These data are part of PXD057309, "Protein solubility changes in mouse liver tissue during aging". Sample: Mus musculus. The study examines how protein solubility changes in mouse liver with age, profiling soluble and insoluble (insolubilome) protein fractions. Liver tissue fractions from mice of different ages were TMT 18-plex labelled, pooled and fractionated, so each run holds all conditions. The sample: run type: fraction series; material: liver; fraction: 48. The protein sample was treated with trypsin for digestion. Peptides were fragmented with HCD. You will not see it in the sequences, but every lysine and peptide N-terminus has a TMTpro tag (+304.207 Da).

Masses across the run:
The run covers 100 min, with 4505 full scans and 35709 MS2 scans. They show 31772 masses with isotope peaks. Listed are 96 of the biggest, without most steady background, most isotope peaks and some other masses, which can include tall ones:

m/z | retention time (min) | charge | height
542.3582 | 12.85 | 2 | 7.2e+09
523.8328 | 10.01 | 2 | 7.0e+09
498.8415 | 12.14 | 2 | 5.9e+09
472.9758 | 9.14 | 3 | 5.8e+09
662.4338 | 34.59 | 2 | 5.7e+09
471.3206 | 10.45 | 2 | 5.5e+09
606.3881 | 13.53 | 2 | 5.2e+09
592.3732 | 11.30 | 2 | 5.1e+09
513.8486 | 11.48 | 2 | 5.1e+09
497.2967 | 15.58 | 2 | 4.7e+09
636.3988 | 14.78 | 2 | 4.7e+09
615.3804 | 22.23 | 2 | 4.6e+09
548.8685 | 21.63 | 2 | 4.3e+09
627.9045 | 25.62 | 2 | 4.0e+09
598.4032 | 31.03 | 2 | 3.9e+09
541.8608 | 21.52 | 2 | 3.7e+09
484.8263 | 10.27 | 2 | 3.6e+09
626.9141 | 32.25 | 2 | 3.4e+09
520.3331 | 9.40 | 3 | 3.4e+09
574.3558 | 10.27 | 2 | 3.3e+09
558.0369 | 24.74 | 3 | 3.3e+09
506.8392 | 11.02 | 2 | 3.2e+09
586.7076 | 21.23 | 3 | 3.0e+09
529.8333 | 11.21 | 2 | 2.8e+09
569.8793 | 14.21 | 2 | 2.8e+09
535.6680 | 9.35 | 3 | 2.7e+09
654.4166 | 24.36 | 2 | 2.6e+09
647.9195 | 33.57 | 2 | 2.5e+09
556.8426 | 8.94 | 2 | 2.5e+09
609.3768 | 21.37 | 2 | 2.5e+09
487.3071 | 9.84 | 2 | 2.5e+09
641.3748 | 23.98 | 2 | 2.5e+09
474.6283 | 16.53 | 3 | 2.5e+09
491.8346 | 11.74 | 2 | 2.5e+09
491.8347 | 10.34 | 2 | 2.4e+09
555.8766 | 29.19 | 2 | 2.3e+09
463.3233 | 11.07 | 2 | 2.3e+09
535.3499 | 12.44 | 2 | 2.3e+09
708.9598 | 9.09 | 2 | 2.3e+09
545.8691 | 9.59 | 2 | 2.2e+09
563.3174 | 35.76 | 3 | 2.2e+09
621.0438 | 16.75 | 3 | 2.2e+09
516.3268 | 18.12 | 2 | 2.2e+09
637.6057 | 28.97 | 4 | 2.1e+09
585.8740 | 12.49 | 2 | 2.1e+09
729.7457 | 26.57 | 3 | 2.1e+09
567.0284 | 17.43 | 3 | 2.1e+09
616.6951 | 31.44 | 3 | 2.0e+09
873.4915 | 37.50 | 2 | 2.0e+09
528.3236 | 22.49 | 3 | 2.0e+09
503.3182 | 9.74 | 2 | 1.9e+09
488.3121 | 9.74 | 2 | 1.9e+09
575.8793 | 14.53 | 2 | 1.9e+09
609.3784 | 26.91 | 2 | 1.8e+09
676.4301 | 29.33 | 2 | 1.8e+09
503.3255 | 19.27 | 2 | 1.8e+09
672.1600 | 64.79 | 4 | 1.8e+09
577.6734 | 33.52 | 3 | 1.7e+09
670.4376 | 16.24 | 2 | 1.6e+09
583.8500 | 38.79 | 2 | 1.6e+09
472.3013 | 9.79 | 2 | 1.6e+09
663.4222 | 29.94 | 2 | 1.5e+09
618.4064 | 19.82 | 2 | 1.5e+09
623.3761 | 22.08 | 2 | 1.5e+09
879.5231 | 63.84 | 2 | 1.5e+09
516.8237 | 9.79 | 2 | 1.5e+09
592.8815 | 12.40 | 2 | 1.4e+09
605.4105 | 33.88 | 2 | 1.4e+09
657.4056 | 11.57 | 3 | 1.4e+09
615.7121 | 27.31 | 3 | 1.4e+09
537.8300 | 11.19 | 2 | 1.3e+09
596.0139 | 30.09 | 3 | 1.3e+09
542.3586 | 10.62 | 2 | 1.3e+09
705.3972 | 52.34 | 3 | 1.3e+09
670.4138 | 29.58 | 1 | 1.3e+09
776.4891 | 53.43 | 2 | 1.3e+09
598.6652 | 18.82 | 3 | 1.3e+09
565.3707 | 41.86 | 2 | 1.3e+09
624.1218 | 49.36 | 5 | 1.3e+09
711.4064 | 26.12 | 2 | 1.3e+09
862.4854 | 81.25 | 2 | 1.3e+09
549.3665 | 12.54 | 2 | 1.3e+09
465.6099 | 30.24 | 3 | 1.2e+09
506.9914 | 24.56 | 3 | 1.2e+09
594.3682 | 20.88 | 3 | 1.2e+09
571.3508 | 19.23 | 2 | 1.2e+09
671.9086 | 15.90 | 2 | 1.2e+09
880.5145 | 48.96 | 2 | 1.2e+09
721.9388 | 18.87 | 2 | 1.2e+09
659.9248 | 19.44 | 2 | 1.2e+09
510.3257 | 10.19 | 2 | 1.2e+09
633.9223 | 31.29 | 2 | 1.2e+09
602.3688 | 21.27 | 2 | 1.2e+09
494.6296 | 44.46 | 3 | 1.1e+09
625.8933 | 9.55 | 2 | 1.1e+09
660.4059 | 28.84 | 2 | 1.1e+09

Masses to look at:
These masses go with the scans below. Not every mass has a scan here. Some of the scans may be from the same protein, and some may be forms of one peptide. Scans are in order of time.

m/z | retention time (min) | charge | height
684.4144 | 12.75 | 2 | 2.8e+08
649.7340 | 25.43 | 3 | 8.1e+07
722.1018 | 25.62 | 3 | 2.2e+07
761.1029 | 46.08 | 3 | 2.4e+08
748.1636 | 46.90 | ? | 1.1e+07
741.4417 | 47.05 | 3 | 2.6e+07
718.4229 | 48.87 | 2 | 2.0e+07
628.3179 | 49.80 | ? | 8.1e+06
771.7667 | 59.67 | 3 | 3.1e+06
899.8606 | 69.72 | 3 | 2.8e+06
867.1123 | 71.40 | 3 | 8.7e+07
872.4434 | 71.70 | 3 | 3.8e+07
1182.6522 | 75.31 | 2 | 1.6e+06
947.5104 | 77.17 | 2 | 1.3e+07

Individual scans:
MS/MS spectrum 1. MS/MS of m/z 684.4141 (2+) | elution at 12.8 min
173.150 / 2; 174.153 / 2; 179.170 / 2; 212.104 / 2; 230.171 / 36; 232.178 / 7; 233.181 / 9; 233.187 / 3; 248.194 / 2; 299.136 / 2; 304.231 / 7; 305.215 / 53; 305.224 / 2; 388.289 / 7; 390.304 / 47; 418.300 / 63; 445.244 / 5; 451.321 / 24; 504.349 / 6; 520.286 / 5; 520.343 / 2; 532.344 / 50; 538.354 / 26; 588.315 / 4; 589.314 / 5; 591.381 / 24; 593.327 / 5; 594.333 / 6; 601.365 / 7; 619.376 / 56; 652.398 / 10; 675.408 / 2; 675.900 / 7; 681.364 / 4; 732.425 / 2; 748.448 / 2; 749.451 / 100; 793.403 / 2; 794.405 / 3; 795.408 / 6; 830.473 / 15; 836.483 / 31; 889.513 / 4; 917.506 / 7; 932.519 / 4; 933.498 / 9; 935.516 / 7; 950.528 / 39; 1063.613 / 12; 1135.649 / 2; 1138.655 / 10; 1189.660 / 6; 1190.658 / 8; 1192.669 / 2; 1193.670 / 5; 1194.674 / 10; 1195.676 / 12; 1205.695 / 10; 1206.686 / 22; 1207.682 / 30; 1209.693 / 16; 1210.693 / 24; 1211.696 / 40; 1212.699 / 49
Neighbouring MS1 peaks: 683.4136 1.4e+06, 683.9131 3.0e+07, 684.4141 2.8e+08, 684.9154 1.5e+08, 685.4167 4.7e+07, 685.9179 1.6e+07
Proposed peptide: INSPNSK (99%)
Protein: Trifunctional enzyme subunit alpha, mitochondrial (Hadha, Q8BMS1)
Explained peaks:
- 212.104: PN internal
- 299.136: NSP internal
- 305.215: tag ion
- 390.304: a(1)
- 418.300: b(1)
- 451.321: y(1)
- 504.349: a(2)
- 520.343: y(2)-H2O
- 532.344: b(2)
- 538.354: y(2)
- 591.381: a(3)
- 601.365: b(3)-H2O
- 619.376: b(3)
- 652.398: y(3)
- 675.408: parent-H2O++
- 675.900: parent-NH3++
- 732.425: y(4)-NH3
- 749.451: y(4)
- 830.473: b(5)
- 836.483: y(5)
- 889.513: a(6)
- 917.506: b(6)
- 932.519: y(6)-H2O
- 933.498: y(6)-NH3
- 950.528: y(6)

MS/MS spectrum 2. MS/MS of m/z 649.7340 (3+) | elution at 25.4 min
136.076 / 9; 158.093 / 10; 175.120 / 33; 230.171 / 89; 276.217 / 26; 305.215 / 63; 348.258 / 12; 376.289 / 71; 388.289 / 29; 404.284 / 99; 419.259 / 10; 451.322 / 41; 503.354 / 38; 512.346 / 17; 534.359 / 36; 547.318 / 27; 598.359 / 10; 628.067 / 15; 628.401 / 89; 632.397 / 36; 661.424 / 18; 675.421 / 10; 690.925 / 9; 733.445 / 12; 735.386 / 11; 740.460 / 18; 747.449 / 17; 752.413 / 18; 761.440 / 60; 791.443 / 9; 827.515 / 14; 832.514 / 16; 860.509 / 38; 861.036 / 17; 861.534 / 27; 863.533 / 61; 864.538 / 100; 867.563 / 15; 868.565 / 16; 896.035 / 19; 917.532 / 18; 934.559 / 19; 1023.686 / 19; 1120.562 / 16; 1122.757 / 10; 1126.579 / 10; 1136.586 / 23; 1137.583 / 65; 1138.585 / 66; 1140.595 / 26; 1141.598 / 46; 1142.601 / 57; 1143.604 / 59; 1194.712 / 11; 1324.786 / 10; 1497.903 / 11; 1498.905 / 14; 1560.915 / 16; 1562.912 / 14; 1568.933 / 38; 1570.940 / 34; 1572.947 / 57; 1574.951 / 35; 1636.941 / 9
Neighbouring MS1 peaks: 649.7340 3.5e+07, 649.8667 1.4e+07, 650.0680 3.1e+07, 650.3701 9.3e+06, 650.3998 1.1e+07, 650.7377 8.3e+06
Proposed peptide: VVEEVGKM[+15.9949]K (99%)
Protein: Cytosolic 10-formyltetrahydrofolate dehydrogenase (Aldh1l1, Q8R0Y6)
Explained peaks:
- 305.215: tag ion
- 376.289: a(1)
- 404.284: b(1)
- 451.322: y(1)
- 503.354: b(2)
- 534.359: y(2)-CH4SO
- 598.359: y(2)
- 628.401: parent-CH4SO+++
- 632.397: b(3)
- 675.421: b(7)++
- 733.445: a(4)
- 761.440: b(4)
- 832.514: a(5)
- 860.509: b(5)
- 917.532: b(6)
- 1023.686: y(4)-CH4SO
- 1122.757: y(5)-CH4SO

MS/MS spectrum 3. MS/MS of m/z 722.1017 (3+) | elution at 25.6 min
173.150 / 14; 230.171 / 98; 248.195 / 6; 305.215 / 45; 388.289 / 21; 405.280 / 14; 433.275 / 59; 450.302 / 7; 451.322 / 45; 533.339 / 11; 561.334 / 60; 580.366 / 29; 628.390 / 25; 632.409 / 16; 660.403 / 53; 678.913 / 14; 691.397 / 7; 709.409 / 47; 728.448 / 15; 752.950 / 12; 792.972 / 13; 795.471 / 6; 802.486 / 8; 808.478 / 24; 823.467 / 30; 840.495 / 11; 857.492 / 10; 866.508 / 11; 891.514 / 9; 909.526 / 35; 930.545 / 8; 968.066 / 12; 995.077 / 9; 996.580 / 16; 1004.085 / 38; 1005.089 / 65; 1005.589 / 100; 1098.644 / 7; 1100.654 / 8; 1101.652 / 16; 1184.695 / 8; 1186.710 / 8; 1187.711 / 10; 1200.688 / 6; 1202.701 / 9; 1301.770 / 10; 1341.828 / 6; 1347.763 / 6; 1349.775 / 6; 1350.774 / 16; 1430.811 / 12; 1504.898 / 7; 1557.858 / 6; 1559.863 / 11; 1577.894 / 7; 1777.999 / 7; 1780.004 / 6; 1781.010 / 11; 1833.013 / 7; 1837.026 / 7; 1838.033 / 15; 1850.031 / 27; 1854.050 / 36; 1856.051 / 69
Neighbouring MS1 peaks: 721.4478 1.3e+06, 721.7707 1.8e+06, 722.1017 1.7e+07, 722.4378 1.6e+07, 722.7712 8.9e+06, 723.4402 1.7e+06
Proposed peptide: QQVYKTVEEK (99%)
Protein: Trifunctional enzyme subunit alpha, mitochondrial (Hadha, Q8BMS1)
Explained peaks:
- 305.215: tag ion
- 405.280: a(1)
- 433.275: b(1)
- 451.322: y(1)
- 533.339: a(2)
- 561.334: b(2)
- 580.366: y(2)
- 628.390: b(5)++
- 632.409: a(3)
- 660.403: b(3)
- 678.913: b(6)++
- 691.397: y(3)-H2O
- 709.409: y(3)
- 728.448: b(7)++
- 752.950: y(7)++
- 792.972: b(8)++
- 795.471: a(4)
- 802.486: y(8)++
- 808.478: y(4)
- 823.467: b(4)
- 857.492: b(9)++
- 866.508: y(9)++
- 891.514: y(5)-H2O
- 909.526: y(5)
- 1341.828: y(6)
- 1504.898: y(7)

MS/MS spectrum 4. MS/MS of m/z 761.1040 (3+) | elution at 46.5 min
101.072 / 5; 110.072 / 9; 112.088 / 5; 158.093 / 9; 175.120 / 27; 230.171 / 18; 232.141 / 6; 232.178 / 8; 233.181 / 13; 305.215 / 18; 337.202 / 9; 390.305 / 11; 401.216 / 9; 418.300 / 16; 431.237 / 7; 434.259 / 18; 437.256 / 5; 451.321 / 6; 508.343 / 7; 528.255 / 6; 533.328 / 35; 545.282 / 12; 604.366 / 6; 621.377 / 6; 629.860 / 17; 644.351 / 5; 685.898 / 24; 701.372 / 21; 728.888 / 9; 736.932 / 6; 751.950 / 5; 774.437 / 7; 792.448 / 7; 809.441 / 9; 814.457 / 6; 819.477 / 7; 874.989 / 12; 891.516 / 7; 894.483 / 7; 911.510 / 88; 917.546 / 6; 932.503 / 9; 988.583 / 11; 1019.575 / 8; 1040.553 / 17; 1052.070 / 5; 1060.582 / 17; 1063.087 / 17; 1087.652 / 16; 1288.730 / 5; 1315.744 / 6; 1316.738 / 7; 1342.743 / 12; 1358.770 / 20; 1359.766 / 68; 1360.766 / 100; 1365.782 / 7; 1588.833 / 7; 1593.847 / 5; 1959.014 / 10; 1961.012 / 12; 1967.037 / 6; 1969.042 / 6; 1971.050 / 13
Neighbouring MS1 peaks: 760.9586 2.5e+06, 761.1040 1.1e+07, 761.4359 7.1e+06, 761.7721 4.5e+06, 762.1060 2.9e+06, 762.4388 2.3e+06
Proposed peptide: IDFEKEPLGVNAQGR (99%)
Protein: Cytoplasmic aconitate hydratase (Aco1, P28271)
Explained peaks:
- 101.072: immonium Q
- 112.088: immonium R-NH3
- 158.093: y(1)-NH3
- 175.120: y(1)
- 232.141: y(2)
- 305.215: tag ion
- 390.305: a(1)
- 418.300: b(1)
- 431.237: y(4)
- 528.255: y(5)-NH3
- 533.328: b(2)
- 545.282: y(5)
- 621.377: b(5)++
- 644.351: y(6)
- 685.898: b(6)++
- 701.372: y(7)
- 736.932: y(11)++
- 792.448: y(12)-H2O++
- 809.441: b(4)
- 814.457: y(8)
- 819.477: b(9)++
- 874.989: y(13)++
- 894.483: y(9)-NH3
- 911.510: y(9)
- 932.503: y(14)++
- 1040.553: y(10)

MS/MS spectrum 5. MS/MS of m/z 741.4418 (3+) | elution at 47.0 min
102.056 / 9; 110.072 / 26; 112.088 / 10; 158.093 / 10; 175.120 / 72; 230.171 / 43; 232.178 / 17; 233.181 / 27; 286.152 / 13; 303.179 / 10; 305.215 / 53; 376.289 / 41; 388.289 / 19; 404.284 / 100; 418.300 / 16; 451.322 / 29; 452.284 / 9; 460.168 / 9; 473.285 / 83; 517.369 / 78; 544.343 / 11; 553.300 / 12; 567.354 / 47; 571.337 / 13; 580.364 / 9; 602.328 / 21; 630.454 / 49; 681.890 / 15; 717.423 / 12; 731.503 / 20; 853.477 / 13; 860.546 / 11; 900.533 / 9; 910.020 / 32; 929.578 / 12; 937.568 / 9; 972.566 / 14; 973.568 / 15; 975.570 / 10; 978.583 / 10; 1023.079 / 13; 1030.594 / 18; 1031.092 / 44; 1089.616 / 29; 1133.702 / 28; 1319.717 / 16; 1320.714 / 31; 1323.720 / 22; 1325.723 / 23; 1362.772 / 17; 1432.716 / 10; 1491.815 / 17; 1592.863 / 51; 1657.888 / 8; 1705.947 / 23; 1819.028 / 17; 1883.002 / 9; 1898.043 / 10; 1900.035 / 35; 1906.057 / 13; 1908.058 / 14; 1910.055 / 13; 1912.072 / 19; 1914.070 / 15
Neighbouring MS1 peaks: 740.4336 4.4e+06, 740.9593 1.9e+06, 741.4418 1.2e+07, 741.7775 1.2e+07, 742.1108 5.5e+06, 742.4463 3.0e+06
Proposed peptide: VLITENDVKEGLQR (99%)
Protein: ATPase WRNIP1 (Wrnip1, Q91XU0)
Explained peaks:
- 102.056: immonium E
- 112.088: immonium R-NH3
- 158.093: y(1)-NH3
- 175.120: y(1)
- 286.152: y(2)-NH3
- 303.179: y(2)
- 305.215: tag ion
- 376.289: a(1)
- 404.284: b(1)
- 460.168: TEND internal
- 473.285: y(4)
- 517.369: b(2)
- 567.354: y(7)++
- 602.328: y(5)
- 630.454: b(3)
- 681.890: y(9)++
- 731.503: b(4)
- 853.477: y(12)++
- 860.546: b(5)
- 910.020: y(13)++
- 1089.616: b(7)
- 1133.702: y(7)
- 1362.772: y(9)
- 1491.815: y(10)
- 1592.863: y(11)
- 1705.947: y(12)
- 1819.028: y(13)

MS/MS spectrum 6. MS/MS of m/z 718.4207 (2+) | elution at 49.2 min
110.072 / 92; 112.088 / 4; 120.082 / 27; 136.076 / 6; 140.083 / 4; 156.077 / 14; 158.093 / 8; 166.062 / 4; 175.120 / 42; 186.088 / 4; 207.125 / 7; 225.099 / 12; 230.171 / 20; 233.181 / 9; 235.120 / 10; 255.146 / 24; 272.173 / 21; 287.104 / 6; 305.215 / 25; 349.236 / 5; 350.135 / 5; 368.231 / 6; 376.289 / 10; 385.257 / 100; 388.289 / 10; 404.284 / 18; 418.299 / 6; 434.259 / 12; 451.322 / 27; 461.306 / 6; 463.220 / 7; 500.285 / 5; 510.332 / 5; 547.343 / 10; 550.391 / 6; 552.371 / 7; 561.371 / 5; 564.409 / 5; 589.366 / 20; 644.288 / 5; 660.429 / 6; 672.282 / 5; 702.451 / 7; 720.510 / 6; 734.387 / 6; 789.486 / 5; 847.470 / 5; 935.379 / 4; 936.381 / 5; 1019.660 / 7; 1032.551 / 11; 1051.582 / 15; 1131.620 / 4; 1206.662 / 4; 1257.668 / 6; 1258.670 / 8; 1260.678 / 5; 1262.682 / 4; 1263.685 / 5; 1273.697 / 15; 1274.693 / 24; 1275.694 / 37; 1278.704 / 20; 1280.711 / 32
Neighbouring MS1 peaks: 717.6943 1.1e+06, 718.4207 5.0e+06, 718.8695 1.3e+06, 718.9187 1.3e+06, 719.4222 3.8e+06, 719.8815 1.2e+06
Proposed peptide: VGQISFDLPR (99%)
Protein: Mitochondrial inner membrane m-AAA protease component AFG3L2 (Afg3l2, Q8JZQ2)
Explained peaks:
- 112.088: immonium R-NH3
- 120.082: immonium F
- 158.093: y(1)-NH3
- 175.120: y(1)
- 255.146: y(2)-NH3
- 272.173: y(2)
- 305.215: tag ion
- 350.135: SFD internal
- 368.231: y(3)-NH3
- 376.289: a(1)
- 385.257: y(3)
- 404.284: b(1)
- 461.306: b(2)
- 463.220: ISFD internal
- 500.285: y(4)
- 561.371: a(3)
- 589.366: b(3)
- 702.451: b(4)
- 734.387: y(6)
- 789.486: b(5)
- 847.470: y(7)
- 1032.551: y(9)
- 1051.582: b(7)

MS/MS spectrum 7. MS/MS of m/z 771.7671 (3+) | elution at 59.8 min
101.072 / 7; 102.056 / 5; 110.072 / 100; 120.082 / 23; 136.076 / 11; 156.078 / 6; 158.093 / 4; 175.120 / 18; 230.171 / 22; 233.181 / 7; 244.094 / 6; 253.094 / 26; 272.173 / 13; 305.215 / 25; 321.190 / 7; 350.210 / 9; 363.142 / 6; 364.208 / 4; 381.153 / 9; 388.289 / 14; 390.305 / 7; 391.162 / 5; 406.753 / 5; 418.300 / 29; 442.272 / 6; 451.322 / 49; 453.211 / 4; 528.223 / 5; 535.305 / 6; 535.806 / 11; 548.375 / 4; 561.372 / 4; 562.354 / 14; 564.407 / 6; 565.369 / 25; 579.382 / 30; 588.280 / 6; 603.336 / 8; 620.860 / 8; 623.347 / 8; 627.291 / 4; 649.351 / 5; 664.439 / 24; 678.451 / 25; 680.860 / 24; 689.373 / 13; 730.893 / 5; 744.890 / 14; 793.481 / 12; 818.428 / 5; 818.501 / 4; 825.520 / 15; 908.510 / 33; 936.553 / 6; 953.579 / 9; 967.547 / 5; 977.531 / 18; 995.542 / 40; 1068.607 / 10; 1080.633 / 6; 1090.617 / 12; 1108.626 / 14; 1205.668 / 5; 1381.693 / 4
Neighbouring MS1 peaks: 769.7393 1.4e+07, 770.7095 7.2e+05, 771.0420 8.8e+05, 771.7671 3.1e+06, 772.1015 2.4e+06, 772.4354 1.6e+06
Proposed peptide: LFVEDSIHDQFVQK (99%)
Protein: Cytosolic 10-formyltetrahydrofolate dehydrogenase (Aldh1l1, Q8R0Y6)
Explained peaks:
- 101.072: immonium Q
- 102.056: immonium E
- 110.072: immonium H
- 120.082: immonium F
- 244.094: DQ internal
- 253.094: HD internal
- 305.215: tag ion
- 381.153: HDQ internal
- 390.305: a(1)
- 391.162: DQF internal
- 418.300: b(1)
- 451.322: y(1)
- 453.211: DSIH internal
- 528.223: HDQF internal
- 561.372: y(2)-H2O
- 562.354: y(2)-NH3
- 565.369: b(2)
- 579.382: y(2)
- 603.336: y(7)++
- 623.347: b(8)++
- 664.439: b(3)
- 678.451: y(3)
- 680.860: b(9)++
- 744.890: b(10)++
- 793.481: b(4)
- 818.428: b(11)++
- 825.520: y(4)
- 908.510: b(5)
- 936.553: y(5)-NH3
- 953.579: y(5)
- 967.547: a(6)
- 977.531: b(6)-H2O
- 995.542: b(6)
- 1068.607: y(6)
- 1080.633: a(7)
- 1090.617: b(7)-H2O
- 1108.626: b(7)
- 1205.668: y(7)

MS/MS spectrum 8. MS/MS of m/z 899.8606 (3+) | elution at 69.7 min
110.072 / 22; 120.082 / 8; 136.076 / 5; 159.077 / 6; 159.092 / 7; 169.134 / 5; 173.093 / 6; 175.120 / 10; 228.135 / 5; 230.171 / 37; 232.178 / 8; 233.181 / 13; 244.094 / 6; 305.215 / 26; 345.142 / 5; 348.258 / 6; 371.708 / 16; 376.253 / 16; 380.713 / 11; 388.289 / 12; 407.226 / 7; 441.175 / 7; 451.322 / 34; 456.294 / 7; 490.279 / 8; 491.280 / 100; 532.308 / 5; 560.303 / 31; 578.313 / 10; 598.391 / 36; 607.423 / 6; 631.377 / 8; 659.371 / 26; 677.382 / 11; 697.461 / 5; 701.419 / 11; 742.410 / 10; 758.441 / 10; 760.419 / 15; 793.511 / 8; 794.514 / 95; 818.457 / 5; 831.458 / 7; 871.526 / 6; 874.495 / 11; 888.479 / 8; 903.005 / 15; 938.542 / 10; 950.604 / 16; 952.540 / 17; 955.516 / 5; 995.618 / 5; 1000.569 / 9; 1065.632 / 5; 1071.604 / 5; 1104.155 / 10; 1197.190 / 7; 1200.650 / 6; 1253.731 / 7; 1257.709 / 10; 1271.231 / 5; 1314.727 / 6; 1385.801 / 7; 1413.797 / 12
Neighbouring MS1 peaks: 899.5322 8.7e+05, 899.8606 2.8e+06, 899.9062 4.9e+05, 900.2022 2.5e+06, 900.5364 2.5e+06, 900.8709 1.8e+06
Proposed peptide: ADPLGLEAEKDGVPVFK (90%)
Protein: Cytosolic 10-formyltetrahydrofolate dehydrogenase (Aldh1l1, Q8R0Y6)
Explained peaks:
- 120.082: immonium F
- 305.215: tag ion
- 348.258: a(1)
- 376.253: b(1)
- 451.322: y(1)
- 491.280: b(2)
- 598.391: y(2)
- 659.371: EKD-H2O internal
- 677.382: EKD internal
- 697.461: y(3)
- 701.419: b(4)
- 758.441: b(5)
- 794.514: y(4)
- 871.526: b(6)
- 874.495: b(11)++
- 903.005: b(12)++
- 950.604: y(6)
- 952.540: b(13)++
- 1000.569: b(7)
- 1065.632: y(7)
- 1071.604: b(8)
- 1104.155: y(15)++
- 1200.650: b(9)

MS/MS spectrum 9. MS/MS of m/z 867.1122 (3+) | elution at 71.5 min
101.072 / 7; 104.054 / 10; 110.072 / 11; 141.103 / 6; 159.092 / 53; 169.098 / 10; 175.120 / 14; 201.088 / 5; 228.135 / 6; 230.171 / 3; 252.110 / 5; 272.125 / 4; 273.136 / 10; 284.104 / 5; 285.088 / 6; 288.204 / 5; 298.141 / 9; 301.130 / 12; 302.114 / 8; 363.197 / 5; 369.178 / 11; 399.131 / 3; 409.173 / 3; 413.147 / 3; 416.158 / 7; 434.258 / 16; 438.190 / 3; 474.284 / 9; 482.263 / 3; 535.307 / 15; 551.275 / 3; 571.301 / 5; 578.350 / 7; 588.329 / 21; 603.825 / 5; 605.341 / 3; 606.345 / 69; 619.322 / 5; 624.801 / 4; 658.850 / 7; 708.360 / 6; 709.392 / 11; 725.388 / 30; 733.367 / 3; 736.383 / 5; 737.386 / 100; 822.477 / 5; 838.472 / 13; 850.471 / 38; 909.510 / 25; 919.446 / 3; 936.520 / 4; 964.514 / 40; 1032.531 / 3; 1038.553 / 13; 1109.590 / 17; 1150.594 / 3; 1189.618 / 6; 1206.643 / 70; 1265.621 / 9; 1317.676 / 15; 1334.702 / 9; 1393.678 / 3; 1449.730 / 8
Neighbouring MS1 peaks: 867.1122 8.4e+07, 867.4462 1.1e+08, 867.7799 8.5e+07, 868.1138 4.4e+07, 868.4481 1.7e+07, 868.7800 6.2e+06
Proposed peptide: ETAMINWDQPAEAIHNWIR (99%)
Protein: Cytosolic 10-formyltetrahydrofolate dehydrogenase (Aldh1l1, Q8R0Y6)
Explained peaks:
- 101.072: immonium Q
- 104.054: immonium M
- 110.072: immonium H
- 141.103: PA-CO internal
- 159.092: immonium W
- 169.098: PA internal
- 175.120: y(1)
- 201.088: AE internal
- 228.135: IN internal
- 252.110: HN internal
- 272.125: AEA internal
- 273.136: NW-CO internal
- 288.204: y(2)
- 298.141: PAE internal
- 301.130: NW internal
- 302.114: WD internal
- 363.197: y(5)++
- 369.178: PAEA internal
- 416.158: NWD internal
- 434.258: b(1)
- 438.190: HNW internal
- 474.284: y(3)
- 482.263: PAEAI internal
- 535.307: b(2)
- 551.275: IHNW internal
- 571.301: y(4)-NH3
- 578.350: a(3)
- 588.329: y(4)
- 603.825: y(10)++
- 606.345: b(3)
- 619.322: PAEAIH internal
- 658.850: y(11)-H2O++
- 708.360: y(5)-NH3
- 709.392: a(4)
- 725.388: y(5)
- 737.386: b(4)
- 822.477: a(5)
- 838.472: y(6)
- 850.471: b(5)
- 909.510: y(7)
- 936.520: a(6)
- 964.514: b(6)
- 1038.553: y(8)
- 1109.590: y(9)
- 1150.594: b(7)
- 1189.618: y(10)-NH3
- 1206.643: y(10)
- 1265.621: b(8)
- 1317.676: y(11)-NH3
- 1334.702: y(11)
- 1393.678: b(9)
- 1449.730: y(12)

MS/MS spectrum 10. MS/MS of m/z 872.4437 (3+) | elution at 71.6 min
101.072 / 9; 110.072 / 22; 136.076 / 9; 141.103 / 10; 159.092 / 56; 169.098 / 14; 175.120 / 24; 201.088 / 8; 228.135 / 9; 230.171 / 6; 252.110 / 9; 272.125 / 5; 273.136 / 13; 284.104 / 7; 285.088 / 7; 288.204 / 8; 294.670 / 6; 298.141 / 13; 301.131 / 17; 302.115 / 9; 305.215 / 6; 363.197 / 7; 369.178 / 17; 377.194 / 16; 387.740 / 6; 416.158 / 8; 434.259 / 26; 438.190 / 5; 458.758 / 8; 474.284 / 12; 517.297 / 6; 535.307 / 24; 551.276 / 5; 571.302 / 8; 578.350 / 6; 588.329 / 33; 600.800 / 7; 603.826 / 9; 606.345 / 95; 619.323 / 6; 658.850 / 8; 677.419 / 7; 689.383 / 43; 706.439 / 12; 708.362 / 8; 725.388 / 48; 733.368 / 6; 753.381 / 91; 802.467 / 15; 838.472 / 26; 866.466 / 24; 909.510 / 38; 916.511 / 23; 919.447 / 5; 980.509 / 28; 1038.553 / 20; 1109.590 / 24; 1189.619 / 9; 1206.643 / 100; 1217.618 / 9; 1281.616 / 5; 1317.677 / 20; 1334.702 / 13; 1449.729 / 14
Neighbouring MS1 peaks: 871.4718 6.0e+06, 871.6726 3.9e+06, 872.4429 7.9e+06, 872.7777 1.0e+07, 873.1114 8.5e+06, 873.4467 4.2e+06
Compared with scan 9, this peptide measures about 15.99 Da heavier. Shared peaks include scan 9's y(6), y(7), y(8), y(9), y(10), y(10)++, y(11) and y(12). Moved by the same mass: that scan's b(4) to 753.381, b(5) to 866.466, b(6) to 980.509, b(8) to 1281.616.
Proposed peptide: ETAM[+15.9949]INWDQPAEAIHNWIR (99%)
Protein: Cytosolic 10-formyltetrahydrofolate dehydrogenase (Aldh1l1, Q8R0Y6)
Explained peaks:
- 101.072: immonium Q
- 110.072: immonium H
- 141.103: PA-CO internal
- 159.092: immonium W
- 169.098: PA internal
- 175.120: y(1)
- 201.088: AE internal
- 228.135: IN internal
- 252.110: HN internal
- 272.125: AEA internal
- 273.136: NW-CO internal
- 288.204: y(2)
- 294.670: y(4)++
- 298.141: PAE internal
- 301.131: NW internal
- 302.115: WD internal
- 305.215: tag ion
- 363.197: y(5)++
- 369.178: PAEA internal
- 416.158: NWD internal
- 434.259: b(1)
- 438.190: HNW internal
- 474.284: y(3)
- 517.297: b(2)-H2O
- 535.307: b(2)
- 551.276: IHNW internal
- 571.302: y(4)-NH3
- 578.350: a(3)
- 588.329: y(4)
- 603.826: y(10)++
- 606.345: b(3)
- 619.323: PAEAIH internal
- 658.850: y(11)-H2O++
- 689.383: b(4)-CH4SO
- 708.362: y(5)-NH3
- 725.388: y(5)
- 753.381: b(4)
- 802.467: b(5)-CH4SO
- 838.472: y(6)
- 866.466: b(5)
- 909.510: y(7)
- 916.511: b(6)-CH4SO
- 980.509: b(6)
- 1038.553: y(8)
- 1109.590: y(9)
- 1189.619: y(10)-NH3
- 1206.643: y(10)
- 1217.618: b(8)-CH4SO
- 1281.616: b(8)
- 1317.677: y(11)-NH3
- 1334.702: y(11)
- 1449.729: y(12)

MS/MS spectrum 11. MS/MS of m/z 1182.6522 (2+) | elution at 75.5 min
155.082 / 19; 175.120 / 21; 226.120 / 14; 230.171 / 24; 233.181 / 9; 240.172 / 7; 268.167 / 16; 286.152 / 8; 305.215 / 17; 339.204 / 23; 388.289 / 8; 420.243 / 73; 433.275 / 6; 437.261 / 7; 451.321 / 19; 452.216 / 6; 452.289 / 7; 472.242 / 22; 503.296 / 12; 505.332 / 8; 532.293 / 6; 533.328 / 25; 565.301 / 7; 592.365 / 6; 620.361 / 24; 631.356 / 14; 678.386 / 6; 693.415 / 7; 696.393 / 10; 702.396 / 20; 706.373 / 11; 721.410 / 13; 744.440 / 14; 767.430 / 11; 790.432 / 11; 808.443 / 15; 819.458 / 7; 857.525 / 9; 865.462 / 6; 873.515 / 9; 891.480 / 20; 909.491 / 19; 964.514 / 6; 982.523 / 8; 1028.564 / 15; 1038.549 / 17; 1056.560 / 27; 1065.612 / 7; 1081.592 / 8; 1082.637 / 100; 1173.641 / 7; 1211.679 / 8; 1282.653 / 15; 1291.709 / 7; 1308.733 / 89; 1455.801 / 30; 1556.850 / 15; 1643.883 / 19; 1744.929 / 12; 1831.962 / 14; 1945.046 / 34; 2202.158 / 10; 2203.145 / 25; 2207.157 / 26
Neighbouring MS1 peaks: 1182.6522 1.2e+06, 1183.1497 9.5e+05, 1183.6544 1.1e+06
Proposed peptide: DLSTSTFPEPQLLQSIQR (99%)
Protein: Immunity-related GTPase family M protein 2 (Irgm2, A0A140LIF8) (or a close relative)
Explained peaks:
- 175.120: y(1)
- 226.120: PQ internal
- 286.152: y(2)-NH3
- 305.215: tag ion
- 339.204: PQL internal
- 420.243: b(1)
- 452.216: PEPQ internal
- 452.289: PQLL internal
- 503.296: y(4)
- 505.332: a(2)
- 533.328: b(2)
- 565.301: PEPQL internal
- 592.365: a(3)
- 620.361: b(3)
- 631.356: y(5)
- 678.386: PEPQLL internal
- 693.415: a(4)
- 721.410: b(4)
- 744.440: y(6)
- 790.432: b(5)-H2O
- 808.443: b(5)
- 857.525: y(7)
- 891.480: b(6)-H2O
- 909.491: b(6)
- 964.514: y(17)-NH3++
- 1028.564: a(7)
- 1038.549: b(7)-H2O
- 1056.560: b(7)
- 1065.612: y(9)-NH3
- 1082.637: y(9)
- 1173.641: parent-H2O++
- 1211.679: y(10)
- 1282.653: b(9)
- 1291.709: y(11)-NH3
- 1308.733: y(11)
- 1455.801: y(12)
- 1556.850: y(13)
- 1643.883: y(14)
- 1744.929: y(15)
- 1831.962: y(16)
- 1945.046: y(17)

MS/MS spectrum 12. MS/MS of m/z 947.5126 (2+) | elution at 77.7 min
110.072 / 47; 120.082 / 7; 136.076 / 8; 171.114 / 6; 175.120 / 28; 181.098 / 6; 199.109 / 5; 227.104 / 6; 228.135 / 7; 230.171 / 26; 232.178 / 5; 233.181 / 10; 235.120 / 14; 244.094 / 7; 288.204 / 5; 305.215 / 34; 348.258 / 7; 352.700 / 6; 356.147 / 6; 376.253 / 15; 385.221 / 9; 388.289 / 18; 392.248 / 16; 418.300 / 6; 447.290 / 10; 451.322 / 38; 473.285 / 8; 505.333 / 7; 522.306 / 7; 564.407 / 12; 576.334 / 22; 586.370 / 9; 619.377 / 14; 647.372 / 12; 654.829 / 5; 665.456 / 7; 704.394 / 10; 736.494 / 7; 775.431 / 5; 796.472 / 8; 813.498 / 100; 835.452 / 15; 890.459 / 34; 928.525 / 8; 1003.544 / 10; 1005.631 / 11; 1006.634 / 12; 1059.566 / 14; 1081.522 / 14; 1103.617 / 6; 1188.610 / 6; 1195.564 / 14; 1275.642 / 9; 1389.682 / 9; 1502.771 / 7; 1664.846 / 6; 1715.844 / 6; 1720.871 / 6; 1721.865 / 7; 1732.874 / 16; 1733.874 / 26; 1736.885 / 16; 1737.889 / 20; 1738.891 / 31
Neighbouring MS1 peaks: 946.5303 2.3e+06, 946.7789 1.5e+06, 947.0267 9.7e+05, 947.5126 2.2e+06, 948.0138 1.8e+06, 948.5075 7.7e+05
Proposed peptide: SLNSEMDNILANLR (99%)
Protein: Trifunctional enzyme subunit alpha, mitochondrial (Hadha, Q8BMS1)
Explained peaks:
- 175.120: y(1)
- 288.204: y(2)
- 305.215: tag ion
- 385.221: y(3)-NH3
- 392.248: b(1)
- 473.285: y(4)
- 505.333: b(2)
- 586.370: y(5)
- 619.377: b(3)
- 796.472: y(7)-NH3
- 813.498: y(7)
- 835.452: b(5)
- 928.525: y(8)
- 1059.566: y(9)
- 1081.522: b(7)
- 1188.610: y(10)
- 1195.564: b(8)
- 1275.642: y(11)
- 1389.682: y(12)
- 1502.771: y(13)

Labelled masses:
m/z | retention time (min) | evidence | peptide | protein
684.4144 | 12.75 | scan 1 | INSPNSK | Hadha
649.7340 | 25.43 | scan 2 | VVEEVGKM[+15.9949]K | Aldh1l1
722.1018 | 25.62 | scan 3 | QQVYKTVEEK | Hadha
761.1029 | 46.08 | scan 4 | IDFEKEPLGVNAQGR | Aco1
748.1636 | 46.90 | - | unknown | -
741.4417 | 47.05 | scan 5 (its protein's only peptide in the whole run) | VLITENDVKEGLQR | Wrnip1 (rests on one peptide)
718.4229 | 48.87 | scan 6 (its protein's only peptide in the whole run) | VGQISFDLPR | Afg3l2 (rests on one peptide)
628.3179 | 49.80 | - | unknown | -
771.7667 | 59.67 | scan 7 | LFVEDSIHDQFVQK | Aldh1l1
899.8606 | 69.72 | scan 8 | ADPLGLEAEKDGVPVFK | Aldh1l1
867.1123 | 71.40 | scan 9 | ETAMINWDQPAEAIHNWIR | Aldh1l1
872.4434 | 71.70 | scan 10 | ETAM[+15.9949]INWDQPAEAIHNWIR | Aldh1l1
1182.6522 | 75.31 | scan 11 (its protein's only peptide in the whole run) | DLSTSTFPEPQLLQSIQR | Irgm2 (or a close relative) (rests on one peptide)
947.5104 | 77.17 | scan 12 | SLNSEMDNILANLR | Hadha

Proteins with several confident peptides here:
- Scans 1, 3 and 12: 3 peptides of Trifunctional enzyme subunit alpha, mitochondrial (Hadha, Q8BMS1). These scans cover residues 54-60, 280-289 and 647-660 of its 763 residues.
- Scans 2, 7, 8, 9 and 10: 4 peptides of Cytosolic 10-formyltetrahydrofolate dehydrogenase (Aldh1l1, Q8R0Y6). These scans cover residues 39-55, 207-225 and 713-735 of its 902 residues.